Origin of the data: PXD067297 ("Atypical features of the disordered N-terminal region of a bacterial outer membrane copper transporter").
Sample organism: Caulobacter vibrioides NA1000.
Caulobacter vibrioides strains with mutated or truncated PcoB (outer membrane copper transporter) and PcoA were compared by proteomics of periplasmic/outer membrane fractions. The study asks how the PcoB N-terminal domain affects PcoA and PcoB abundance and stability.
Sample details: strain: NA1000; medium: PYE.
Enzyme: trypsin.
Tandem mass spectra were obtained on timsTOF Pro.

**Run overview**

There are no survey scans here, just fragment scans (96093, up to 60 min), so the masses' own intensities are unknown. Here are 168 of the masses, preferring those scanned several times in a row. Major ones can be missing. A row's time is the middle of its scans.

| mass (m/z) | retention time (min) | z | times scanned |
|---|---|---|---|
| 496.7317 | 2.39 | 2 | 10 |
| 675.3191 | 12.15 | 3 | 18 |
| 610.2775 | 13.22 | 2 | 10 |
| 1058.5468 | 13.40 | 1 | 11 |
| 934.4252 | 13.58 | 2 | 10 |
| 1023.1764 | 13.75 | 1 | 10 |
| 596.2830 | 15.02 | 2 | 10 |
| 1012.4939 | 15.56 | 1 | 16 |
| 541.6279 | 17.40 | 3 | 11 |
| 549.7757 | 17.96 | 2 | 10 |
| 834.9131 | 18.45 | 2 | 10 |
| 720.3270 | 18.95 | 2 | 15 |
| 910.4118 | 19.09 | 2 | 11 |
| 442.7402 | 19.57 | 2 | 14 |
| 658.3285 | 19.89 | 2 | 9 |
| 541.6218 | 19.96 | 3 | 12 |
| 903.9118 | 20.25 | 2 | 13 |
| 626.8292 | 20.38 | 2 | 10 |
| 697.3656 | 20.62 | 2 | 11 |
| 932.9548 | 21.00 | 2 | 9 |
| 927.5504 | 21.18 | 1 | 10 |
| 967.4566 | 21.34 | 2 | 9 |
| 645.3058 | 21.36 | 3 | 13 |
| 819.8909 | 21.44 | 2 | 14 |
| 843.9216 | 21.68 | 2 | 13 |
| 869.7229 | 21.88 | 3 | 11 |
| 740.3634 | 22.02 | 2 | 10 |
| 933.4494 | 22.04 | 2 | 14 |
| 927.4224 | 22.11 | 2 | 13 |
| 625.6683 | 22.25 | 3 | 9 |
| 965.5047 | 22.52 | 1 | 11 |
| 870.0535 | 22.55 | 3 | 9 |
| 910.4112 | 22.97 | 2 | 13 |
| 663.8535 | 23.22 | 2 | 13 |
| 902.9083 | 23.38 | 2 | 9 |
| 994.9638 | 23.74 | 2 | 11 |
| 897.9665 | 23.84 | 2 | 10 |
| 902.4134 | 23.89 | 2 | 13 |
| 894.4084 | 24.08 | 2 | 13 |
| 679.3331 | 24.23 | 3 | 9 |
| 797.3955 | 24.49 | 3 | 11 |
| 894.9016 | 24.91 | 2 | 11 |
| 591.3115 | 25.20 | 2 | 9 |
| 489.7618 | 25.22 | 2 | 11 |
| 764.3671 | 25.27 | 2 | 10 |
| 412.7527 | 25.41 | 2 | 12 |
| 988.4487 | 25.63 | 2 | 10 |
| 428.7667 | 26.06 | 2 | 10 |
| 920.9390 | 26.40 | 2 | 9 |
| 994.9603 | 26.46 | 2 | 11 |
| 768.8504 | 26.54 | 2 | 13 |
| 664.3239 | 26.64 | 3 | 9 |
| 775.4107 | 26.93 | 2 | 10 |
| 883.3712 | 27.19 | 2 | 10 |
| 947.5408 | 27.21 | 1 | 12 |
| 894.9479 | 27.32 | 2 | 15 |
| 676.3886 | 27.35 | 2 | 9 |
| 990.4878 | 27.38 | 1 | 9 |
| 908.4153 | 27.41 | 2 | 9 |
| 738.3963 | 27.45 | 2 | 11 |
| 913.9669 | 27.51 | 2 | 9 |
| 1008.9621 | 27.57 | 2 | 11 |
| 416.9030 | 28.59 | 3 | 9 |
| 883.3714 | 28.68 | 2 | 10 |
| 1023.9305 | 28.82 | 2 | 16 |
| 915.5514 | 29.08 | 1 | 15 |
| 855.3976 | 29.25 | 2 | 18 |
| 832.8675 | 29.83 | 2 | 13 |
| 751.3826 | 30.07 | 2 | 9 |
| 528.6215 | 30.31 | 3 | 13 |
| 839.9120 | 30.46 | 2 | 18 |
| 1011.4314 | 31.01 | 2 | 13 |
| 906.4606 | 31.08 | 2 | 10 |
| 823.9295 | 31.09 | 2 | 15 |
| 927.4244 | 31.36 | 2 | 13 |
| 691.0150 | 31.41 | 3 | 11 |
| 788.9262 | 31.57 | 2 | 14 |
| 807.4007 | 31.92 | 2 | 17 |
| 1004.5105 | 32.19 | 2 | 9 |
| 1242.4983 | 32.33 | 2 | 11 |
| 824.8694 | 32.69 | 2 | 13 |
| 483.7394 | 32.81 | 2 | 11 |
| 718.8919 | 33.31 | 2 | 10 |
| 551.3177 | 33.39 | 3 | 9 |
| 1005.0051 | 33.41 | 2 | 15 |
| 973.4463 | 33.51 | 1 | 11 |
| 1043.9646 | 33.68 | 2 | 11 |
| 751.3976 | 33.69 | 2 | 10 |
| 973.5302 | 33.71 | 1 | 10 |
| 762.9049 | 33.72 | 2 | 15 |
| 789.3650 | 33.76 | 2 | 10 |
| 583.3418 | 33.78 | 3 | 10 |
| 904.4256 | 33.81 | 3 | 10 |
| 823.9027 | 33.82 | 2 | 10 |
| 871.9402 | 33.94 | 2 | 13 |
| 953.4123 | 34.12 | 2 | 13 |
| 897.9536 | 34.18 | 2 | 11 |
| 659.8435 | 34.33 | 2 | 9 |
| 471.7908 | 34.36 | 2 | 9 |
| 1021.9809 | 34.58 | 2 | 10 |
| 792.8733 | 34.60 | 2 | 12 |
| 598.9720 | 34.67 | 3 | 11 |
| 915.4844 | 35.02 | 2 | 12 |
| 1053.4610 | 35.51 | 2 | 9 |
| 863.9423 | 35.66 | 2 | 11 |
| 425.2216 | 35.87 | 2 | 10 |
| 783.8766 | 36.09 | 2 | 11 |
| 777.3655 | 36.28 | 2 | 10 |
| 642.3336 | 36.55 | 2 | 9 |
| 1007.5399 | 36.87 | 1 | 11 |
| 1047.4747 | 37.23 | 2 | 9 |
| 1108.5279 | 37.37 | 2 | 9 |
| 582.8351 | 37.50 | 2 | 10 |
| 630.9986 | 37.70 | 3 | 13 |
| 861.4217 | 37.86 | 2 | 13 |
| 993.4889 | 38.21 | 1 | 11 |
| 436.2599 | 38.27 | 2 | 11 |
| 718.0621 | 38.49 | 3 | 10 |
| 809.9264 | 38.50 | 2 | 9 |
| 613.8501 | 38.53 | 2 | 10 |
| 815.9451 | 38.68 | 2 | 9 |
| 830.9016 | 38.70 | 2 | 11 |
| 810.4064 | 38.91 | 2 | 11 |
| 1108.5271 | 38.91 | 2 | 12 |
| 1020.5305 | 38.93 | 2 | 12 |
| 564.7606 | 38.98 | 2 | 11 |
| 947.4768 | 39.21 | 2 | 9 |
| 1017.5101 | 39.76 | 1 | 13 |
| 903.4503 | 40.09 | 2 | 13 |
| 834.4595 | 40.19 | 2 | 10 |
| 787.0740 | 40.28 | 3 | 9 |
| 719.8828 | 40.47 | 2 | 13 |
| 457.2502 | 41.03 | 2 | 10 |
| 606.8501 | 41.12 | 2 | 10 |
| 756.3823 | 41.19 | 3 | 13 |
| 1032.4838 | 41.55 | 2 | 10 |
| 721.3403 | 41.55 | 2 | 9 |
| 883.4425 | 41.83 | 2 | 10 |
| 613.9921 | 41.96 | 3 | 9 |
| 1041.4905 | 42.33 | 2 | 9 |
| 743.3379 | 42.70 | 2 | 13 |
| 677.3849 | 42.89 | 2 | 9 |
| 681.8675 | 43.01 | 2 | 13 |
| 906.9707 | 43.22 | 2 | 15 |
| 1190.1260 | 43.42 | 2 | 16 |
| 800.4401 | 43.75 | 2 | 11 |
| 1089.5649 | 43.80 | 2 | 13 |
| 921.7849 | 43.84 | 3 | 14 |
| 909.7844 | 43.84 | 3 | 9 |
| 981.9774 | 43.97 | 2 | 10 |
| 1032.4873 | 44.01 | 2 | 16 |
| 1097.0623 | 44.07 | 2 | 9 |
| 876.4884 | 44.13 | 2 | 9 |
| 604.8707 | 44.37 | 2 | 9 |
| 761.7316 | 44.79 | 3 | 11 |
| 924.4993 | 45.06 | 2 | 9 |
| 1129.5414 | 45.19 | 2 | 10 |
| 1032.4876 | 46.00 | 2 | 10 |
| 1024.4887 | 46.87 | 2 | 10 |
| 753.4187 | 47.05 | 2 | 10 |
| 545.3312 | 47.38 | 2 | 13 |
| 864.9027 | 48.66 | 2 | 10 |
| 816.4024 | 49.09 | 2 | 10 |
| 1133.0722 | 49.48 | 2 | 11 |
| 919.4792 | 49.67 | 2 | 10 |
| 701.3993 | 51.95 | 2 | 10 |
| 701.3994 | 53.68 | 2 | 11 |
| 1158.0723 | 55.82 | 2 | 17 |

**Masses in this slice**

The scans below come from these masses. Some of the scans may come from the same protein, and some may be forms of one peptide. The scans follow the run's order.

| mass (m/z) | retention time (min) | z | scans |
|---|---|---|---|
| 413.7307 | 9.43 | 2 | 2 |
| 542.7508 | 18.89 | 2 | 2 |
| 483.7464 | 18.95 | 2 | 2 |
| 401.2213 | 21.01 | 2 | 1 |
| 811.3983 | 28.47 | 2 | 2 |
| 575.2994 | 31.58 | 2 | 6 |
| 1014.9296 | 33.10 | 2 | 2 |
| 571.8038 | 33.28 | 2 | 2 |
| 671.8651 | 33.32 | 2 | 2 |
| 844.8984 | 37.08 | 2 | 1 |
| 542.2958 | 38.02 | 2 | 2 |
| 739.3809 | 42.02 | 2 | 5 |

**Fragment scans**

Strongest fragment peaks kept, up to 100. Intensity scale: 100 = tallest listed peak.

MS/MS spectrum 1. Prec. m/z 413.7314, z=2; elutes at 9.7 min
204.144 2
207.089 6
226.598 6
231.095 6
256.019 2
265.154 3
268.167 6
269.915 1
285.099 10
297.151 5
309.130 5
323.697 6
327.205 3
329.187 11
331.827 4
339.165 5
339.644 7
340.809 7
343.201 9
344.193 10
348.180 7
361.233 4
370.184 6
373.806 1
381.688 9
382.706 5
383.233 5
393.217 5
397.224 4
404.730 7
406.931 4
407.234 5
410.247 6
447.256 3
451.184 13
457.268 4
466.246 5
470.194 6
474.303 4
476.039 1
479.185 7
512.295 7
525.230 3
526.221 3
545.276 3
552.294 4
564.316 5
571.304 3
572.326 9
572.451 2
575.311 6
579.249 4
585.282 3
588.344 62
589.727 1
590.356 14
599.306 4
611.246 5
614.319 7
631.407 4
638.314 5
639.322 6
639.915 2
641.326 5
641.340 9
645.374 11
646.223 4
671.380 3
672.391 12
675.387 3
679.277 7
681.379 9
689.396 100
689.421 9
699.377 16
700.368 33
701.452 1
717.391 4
Interpreted peaks: y(4) = 474.30, y(5) = 588.34, y(6) = 689.40, b(4) = 466.25, y(3)-NH3 = 344.19, y(6)-H2O = 671.38, p-H2O++ = 404.73, int. NLV = 327.21
Likeliest peptide: HTNLVSR
Confidence: probable

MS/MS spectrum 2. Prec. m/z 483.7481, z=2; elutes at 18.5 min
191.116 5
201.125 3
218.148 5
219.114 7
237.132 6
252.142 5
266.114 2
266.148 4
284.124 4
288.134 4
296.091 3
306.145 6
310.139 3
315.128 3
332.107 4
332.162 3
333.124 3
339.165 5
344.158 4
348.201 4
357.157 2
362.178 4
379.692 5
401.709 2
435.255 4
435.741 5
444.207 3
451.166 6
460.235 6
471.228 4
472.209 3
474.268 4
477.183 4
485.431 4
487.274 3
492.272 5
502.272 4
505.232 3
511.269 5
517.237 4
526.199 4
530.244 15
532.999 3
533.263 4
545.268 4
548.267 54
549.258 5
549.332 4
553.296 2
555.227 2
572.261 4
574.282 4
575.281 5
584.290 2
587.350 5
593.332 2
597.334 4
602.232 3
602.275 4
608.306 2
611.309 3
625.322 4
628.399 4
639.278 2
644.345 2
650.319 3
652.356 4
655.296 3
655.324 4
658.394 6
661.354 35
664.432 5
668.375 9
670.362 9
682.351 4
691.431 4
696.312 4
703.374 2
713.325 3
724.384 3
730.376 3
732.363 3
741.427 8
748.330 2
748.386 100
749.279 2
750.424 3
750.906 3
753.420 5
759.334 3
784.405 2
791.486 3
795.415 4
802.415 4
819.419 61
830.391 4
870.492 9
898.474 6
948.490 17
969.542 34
Interpreted peaks: y(2) = 218.15, y(5) = 548.27, y(6) = 661.35, y(7) = 748.39, y(8) = 819.42, b(2) = 219.11, b(3) = 306.15, y(2)-NH3 = 201.13, y(4)-NH3 = 444.21, y(7)-H2O = 730.38, b(3)-H2O = 288.13, a(2) = 191.12, int. NEA = 315.13
Likeliest peptide: FASLSNEAK
Confidence: secure

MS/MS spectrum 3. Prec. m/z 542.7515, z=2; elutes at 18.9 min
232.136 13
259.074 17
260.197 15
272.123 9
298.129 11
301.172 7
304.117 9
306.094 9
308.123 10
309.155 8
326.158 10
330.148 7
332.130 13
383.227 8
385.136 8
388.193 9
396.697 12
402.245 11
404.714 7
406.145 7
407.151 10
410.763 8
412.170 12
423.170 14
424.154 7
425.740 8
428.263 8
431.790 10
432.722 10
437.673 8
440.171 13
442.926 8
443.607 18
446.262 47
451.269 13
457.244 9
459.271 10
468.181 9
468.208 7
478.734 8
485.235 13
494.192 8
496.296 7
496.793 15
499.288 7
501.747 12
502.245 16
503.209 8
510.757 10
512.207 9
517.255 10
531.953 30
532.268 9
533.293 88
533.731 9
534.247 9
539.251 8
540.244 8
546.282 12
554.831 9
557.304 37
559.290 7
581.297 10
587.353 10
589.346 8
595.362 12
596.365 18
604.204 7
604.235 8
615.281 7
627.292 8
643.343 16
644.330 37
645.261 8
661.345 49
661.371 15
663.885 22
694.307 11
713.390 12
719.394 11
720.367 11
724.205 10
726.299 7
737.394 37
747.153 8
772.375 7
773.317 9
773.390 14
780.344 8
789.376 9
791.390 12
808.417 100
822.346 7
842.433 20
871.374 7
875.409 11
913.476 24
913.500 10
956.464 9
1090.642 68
Interpreted peaks: y(2) = 260.20, y(4) = 446.26, y(5) = 533.29, y(6) = 661.35, y(7) = 808.42, y(7)++ = 404.71, b(3) = 424.15, y(6)-H2O = 643.34, y(6)-NH3 = 644.33, y(7)-NH3 = 791.39, b(2)-H2O = 259.07, b(3)-H2O = 406.15, p-CH4SO++ = 510.76, int. M[Oxidation]FQ = 423.17
Likeliest peptide: EM[Oxidation]FQSGELK
Confidence: secure
Probably co-isolated: AVAEGVEPVGR [z=2] - y(4) = 428.26, y(5) = 557.30, y(7) = 713.39, y(8) = 842.43, y(9) = 913.48

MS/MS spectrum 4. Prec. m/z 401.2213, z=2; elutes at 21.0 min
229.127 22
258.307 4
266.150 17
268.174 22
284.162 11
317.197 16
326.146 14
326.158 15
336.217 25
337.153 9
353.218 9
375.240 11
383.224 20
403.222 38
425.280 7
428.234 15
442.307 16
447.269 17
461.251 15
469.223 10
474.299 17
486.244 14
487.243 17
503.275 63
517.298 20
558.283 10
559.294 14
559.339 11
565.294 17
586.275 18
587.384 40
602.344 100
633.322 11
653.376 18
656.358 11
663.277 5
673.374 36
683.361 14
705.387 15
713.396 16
Interpreted peaks: y(3) = 317.20, y(4) = 503.28, y(5) = 602.34, y(6) = 673.37, y(2)-NH3 = 229.13, y(4)-NH3 = 486.24, y(6)-NH3 = 656.36
Likeliest peptide: GAAVWAAR
Confidence: probable

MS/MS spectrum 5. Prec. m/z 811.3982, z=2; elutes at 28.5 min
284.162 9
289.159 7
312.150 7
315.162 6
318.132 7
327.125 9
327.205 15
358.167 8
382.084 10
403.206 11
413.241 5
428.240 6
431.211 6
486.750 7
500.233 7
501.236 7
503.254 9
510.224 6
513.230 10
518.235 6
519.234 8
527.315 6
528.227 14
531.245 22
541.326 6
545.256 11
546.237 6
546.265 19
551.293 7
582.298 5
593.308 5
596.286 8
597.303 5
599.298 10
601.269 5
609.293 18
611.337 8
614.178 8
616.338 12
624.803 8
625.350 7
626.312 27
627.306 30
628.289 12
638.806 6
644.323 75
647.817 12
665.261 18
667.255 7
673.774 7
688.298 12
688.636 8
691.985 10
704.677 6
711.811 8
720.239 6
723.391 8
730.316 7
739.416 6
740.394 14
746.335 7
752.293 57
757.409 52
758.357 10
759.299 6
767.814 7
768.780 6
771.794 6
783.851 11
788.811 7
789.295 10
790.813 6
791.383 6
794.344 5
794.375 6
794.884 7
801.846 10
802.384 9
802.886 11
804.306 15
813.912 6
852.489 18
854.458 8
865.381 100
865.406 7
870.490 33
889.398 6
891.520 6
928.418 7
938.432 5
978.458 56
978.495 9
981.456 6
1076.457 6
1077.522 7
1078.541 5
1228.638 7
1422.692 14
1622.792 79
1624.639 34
Interpreted peaks: none made
Likeliest peptide: no confident match

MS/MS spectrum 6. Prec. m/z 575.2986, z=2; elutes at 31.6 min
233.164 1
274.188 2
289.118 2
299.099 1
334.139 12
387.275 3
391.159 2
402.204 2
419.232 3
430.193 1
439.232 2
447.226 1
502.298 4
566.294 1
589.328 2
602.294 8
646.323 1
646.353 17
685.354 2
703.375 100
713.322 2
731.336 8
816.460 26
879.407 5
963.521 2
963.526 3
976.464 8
Interpreted peaks: y(2) = 274.19, y(3) = 387.28, y(4) = 502.30, y(5) = 589.33, y(6) = 646.35, y(7) = 703.38, y(8) = 816.46, y(9) = 963.53, b(3) = 334.14, b(4) = 447.23, a(4) = 419.23, p-H2O++ = 566.29
Likeliest peptide: GEFIGGSDIVR
Confidence: secure

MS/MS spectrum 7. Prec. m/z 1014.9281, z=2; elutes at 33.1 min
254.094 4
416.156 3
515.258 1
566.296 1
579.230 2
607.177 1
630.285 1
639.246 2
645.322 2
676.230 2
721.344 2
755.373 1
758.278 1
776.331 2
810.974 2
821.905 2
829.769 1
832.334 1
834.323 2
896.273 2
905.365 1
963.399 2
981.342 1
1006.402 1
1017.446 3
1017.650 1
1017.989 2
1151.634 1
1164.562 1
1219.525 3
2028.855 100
Interpreted peaks: none made
Likeliest peptide: none found

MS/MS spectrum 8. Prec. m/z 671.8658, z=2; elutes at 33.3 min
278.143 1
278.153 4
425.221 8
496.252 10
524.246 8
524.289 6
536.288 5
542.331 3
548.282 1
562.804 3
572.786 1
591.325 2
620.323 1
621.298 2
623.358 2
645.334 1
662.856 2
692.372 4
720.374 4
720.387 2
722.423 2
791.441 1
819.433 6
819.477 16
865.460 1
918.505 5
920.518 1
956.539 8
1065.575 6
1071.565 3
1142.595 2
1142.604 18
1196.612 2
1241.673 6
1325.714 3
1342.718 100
Interpreted peaks: y(2) = 278.15, y(3) = 425.22, y(4) = 524.29, y(5) = 623.36, y(6) = 722.42, y(7) = 819.48, y(8) = 956.54, y(9) = 1071.57, y(9)++ = 536.29, y(10) = 1142.60, y(11) = 1241.67, b(5) = 524.25, b(6) = 621.30, b(7) = 720.37, b(8) = 819.43, b(9) = 918.51, b(10) = 1065.58, b(11) = 1196.61, y(10)-H2O++ = 562.80, a(5) = 496.25, a(7) = 692.37, a(8) = 791.44, p-H2O++ = 662.86, p = 1342.72, int. PVVVF = 542.33
Likeliest peptide: TVADHPVVVFMK
Confidence: secure

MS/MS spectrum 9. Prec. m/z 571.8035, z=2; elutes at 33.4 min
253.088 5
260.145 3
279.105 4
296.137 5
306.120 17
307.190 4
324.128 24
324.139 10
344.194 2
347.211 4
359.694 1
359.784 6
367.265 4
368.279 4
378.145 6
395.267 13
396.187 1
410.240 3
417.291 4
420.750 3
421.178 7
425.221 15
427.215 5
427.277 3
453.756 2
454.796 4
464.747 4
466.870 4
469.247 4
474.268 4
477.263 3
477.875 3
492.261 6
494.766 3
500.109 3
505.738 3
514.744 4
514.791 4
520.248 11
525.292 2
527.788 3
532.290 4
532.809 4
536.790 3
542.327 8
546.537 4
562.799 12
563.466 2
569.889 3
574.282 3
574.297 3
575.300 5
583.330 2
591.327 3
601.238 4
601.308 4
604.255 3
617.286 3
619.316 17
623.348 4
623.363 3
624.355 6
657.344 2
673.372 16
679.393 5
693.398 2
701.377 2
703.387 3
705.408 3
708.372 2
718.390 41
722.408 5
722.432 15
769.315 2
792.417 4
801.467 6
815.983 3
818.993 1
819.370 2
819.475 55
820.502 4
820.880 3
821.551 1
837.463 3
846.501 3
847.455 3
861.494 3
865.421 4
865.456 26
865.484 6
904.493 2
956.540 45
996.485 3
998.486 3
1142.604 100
Compared with scan 8, this peptide measures about 200.12 Da lighter. Shared peaks include that scan's y(3), y(5), y(6), y(7) and y(8). Moved by the same mass: that scan's b(5) to 324.13 (b(3) here), b(6) to 421.18 (b(4) here), b(7) to 520.25 (b(5) here), b(8) to 619.32 (b(6) here), b(9) to 718.39 (b(7) here).
Interpreted peaks: y(3) = 425.22, y(5) = 623.36, y(6) = 722.43, y(7) = 819.48, y(7)++ = 410.24, y(8) = 956.54, b(3) = 324.13, b(4) = 421.18, b(5) = 520.25, b(6) = 619.32, b(7) = 718.39, b(7)++ = 359.69, b(8) = 865.46, b(9) = 996.49, y(6)-NH3 = 705.41, b(3)-H2O = 306.12, b(6)-H2O = 601.31, b(8)-H2O = 847.46, a(3) = 296.14, p-H2O++ = 562.80, int. PVVVF = 542.33, int. PVVVFM = 673.37
Likeliest peptide: ADHPVVVFMK
Confidence: secure

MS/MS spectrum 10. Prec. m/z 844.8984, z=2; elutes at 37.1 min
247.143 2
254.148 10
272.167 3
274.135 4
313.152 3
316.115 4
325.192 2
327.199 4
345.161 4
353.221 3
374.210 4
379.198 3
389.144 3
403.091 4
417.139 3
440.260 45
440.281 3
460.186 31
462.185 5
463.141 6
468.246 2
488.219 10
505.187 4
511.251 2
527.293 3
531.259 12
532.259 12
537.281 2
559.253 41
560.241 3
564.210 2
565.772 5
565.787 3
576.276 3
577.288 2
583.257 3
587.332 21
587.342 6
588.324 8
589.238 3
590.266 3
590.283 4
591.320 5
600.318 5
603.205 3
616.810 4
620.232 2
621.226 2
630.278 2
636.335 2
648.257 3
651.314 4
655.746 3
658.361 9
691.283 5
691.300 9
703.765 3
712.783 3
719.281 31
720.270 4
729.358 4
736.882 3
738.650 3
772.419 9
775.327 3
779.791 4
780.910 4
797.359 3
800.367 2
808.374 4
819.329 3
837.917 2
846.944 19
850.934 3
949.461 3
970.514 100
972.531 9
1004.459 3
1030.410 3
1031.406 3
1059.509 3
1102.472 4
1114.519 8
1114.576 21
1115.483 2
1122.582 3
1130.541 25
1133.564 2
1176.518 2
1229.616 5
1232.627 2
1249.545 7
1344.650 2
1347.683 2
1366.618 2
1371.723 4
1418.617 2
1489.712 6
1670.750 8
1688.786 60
Interpreted peaks: y(2) = 272.17, y(4) = 440.26, y(5) = 587.33, y(6) = 658.36, y(7) = 772.42, y(9) = 970.51, y(10) = 1130.54, y(10)++ = 565.77, y(11) = 1229.62, y(12) = 1344.65, y(13)++ = 729.36, b(3) = 345.16, b(4) = 460.19, b(5) = 559.25, b(6) = 719.28, b(10) = 1102.47, b(11) = 1249.55, y(14)-H2O++ = 800.37, a(5) = 531.26, p = 1688.79, int. PTN = 313.15, int. C[Carbamidomethyl]LDV = 488.22
Likeliest peptide: AC[Carbamidomethyl]LDVC[Carbamidomethyl]PTNAFPAPR
Confidence: secure

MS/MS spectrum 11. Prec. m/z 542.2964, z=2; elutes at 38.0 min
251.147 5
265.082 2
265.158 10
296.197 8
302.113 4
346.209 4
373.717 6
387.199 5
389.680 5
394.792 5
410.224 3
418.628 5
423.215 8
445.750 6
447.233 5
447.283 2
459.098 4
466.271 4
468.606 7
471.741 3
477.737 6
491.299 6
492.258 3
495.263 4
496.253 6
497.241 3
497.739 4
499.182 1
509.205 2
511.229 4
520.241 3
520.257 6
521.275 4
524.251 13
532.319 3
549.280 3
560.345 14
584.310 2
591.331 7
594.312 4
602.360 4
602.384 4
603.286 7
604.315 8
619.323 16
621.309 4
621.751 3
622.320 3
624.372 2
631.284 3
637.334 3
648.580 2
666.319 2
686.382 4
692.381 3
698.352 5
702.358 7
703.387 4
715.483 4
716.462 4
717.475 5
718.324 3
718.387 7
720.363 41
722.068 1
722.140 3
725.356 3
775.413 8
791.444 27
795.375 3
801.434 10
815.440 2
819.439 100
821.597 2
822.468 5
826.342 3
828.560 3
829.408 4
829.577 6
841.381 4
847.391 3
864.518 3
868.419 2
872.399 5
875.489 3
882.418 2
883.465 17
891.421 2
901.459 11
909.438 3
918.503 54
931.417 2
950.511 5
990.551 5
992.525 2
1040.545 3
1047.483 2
Compared with scan 8, this peptide measures about 259.14 Da lighter. The peaks in common include scan 8's b(5), b(6), b(7), b(8) and b(9). Moved by the same mass: scan 8's y(4) to 265.16 (y(2) here), y(7) to 560.35 (y(5) here), y(10) to 883.47 (y(8) here).
Interpreted peaks: y(2) = 265.16, y(5) = 560.35, y(8) = 883.47, b(5) = 524.25, b(6) = 621.31, b(7) = 720.36, b(8) = 819.44, b(8)++ = 410.22, b(9) = 918.50, b(6)-H2O = 603.29, b(7)-H2O = 702.36, b(8)-H2O = 801.43, a(5) = 496.25, a(8) = 791.44, int. PVV = 296.20
Likeliest peptide: TVADHPVVVF
Confidence: secure

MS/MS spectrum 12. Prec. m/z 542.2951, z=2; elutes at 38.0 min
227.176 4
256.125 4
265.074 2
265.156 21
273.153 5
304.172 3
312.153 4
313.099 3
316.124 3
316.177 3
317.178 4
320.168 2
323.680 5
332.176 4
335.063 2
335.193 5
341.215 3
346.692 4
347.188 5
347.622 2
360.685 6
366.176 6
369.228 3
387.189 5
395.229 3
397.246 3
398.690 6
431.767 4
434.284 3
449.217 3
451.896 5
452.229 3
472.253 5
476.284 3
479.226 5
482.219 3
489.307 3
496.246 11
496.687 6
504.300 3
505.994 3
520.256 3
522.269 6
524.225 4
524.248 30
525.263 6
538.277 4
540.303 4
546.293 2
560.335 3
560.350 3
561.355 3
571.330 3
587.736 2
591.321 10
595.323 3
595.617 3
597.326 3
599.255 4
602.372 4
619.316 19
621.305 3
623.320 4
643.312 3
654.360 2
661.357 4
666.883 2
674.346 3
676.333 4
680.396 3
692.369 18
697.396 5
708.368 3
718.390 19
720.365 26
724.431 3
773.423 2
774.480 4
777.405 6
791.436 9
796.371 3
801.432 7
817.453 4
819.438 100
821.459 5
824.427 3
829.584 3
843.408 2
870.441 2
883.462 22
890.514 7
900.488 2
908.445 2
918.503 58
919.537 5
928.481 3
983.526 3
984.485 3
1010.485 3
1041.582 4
Same precursor as scan 11 and at about the same time. Recurring here: scan 11's b(5), b(6), b(7), b(8), b(9), y(2), y(5) and y(8).
Interpreted peaks: y(2) = 265.16, y(5) = 560.35, y(6) = 697.40, y(8) = 883.46, b(4) = 387.19, b(5) = 524.25, b(6) = 621.31, b(7) = 720.37, b(7)++ = 360.69, b(8) = 819.44, b(9) = 918.50, b(8)-H2O = 801.43, b(9)-H2O = 900.49, a(9) = 890.51, int. DHPV = 449.22
Likeliest peptide: TVADHPVVVF
Confidence: secure

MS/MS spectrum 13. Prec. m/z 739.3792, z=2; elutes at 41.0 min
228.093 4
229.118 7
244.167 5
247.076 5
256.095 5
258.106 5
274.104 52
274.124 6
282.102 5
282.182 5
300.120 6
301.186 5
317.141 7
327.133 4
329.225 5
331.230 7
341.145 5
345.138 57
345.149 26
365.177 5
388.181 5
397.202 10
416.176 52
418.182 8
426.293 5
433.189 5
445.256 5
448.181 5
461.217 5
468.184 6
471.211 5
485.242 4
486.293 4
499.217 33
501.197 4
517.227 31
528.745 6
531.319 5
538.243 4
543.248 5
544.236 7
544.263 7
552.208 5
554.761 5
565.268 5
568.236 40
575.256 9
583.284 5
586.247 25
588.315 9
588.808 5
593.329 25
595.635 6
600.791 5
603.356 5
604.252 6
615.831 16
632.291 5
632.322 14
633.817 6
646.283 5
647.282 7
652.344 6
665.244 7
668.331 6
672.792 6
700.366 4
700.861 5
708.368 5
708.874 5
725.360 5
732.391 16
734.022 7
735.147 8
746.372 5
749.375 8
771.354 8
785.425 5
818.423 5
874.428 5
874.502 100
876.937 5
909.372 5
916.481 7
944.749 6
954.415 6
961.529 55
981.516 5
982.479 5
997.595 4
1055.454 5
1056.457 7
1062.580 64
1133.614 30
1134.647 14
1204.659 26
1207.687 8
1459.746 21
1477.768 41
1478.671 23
Interpreted peaks: y(3) = 331.23, y(5) = 593.33, y(8) = 874.50, y(9) = 961.53, y(10) = 1062.58, y(11) = 1133.61, y(12) = 1204.66, b(2) = 274.10, b(3) = 345.14, b(4) = 416.18, b(5) = 517.23, b(6) = 604.25, b(2)-H2O = 256.10, b(3)-H2O = 327.13, b(5)-H2O = 499.22, b(6)-H2O = 586.25, a(3) = 317.14, a(4) = 388.18, int. LD = 229.12, int. DAA = 258.11, int. PAL = 282.18
Likeliest peptide: [Carbamidomethyl]-TDAATSPALDFIAK
Confidence: favoured
Could also be: TD[Carbamidomethyl]AATSPALDFIAK (outside chance)
Positional isomers that this scan does not fully resolve.

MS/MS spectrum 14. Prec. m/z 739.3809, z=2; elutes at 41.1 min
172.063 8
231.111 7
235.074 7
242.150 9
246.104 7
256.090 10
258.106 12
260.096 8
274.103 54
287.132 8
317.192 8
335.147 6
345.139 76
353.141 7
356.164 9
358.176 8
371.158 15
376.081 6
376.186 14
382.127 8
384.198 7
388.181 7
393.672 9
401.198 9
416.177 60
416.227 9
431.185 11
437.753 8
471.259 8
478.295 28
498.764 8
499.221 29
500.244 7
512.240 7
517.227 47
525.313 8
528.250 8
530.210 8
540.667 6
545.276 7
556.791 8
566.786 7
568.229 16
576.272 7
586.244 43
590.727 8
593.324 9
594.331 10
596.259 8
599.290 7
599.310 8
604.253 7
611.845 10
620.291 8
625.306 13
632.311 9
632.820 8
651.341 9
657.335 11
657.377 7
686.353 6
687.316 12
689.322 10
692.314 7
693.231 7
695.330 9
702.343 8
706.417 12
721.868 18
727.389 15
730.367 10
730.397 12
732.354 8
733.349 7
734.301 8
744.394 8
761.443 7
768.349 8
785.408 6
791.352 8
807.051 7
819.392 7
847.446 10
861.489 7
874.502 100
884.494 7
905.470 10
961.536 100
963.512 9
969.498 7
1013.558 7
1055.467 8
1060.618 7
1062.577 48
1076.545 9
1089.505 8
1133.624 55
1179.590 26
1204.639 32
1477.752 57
Interpreted peaks: y(4) = 478.30, y(5) = 593.32, y(6) = 706.42, y(8) = 874.50, y(8)++ = 437.75, y(9) = 961.54, y(10) = 1062.58, y(11) = 1133.62, y(12) = 1204.64, b(2) = 274.10, b(3) = 345.14, b(4) = 416.18, b(5) = 517.23, b(6) = 604.25, y(13)-H2O++ = 651.34, b(2)-H2O = 256.09, b(5)-H2O = 499.22, b(6)-H2O = 586.24, a(4) = 388.18, p-H2O++ = 730.37, p = 1477.75, int. DAA = 258.11, int. LDF = 376.19
Likeliest peptide: [Carbamidomethyl]-TDAATSPALDFIAK
Confidence: favoured
Could also be: TD[Carbamidomethyl]AATSPALDFIAK (outside chance)
Positional isomers that this scan does not fully resolve.

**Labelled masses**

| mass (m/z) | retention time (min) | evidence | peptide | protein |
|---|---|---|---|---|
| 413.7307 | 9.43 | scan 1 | HTNLVSR | queG |
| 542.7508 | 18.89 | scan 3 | EM[Oxidation]FQSGELK | Glutaredoxin (A0A0H3CA63) |
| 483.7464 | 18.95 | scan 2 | FASLSNEAK | queG |
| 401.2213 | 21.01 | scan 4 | GAAVWAAR | queG |
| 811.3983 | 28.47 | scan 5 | unknown | - |
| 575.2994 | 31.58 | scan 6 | GEFIGGSDIVR | Glutaredoxin (A0A0H3CA63) |
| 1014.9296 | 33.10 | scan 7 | unknown | - |
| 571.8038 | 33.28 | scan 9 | ADHPVVVFMK | Glutaredoxin (A0A0H3CA63) |
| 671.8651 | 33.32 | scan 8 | TVADHPVVVFMK | Glutaredoxin (A0A0H3CA63) |
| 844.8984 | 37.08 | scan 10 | AC[Carbamidomethyl]LDVC[Carbamidomethyl]PTNAFPAPR | queG |
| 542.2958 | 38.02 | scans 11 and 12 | TVADHPVVVF | Glutaredoxin (A0A0H3CA63) |
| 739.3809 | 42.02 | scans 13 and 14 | [Carbamidomethyl]-TDAATSPALDFIAK (uncertain) | Glutaredoxin (A0A0H3CA63), if the peptide is right |

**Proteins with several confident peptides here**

- Scans 1, 2, 4 and 10: 4 peptides of Epoxyqueuosine reductase (queG, A0A0H3CD15). These scans cover residues 166-172, 204-218, 264-272 and 345-352 of its 376 residues.
- Scans 3, 6, 8, 9, 11 and 12: 5 peptides of Glutaredoxin (CCNA_02591, A0A0H3CA63). These scans cover residues 16-27 and 83-102 of its 113 residues. Scans 13 and 14 may belong here too.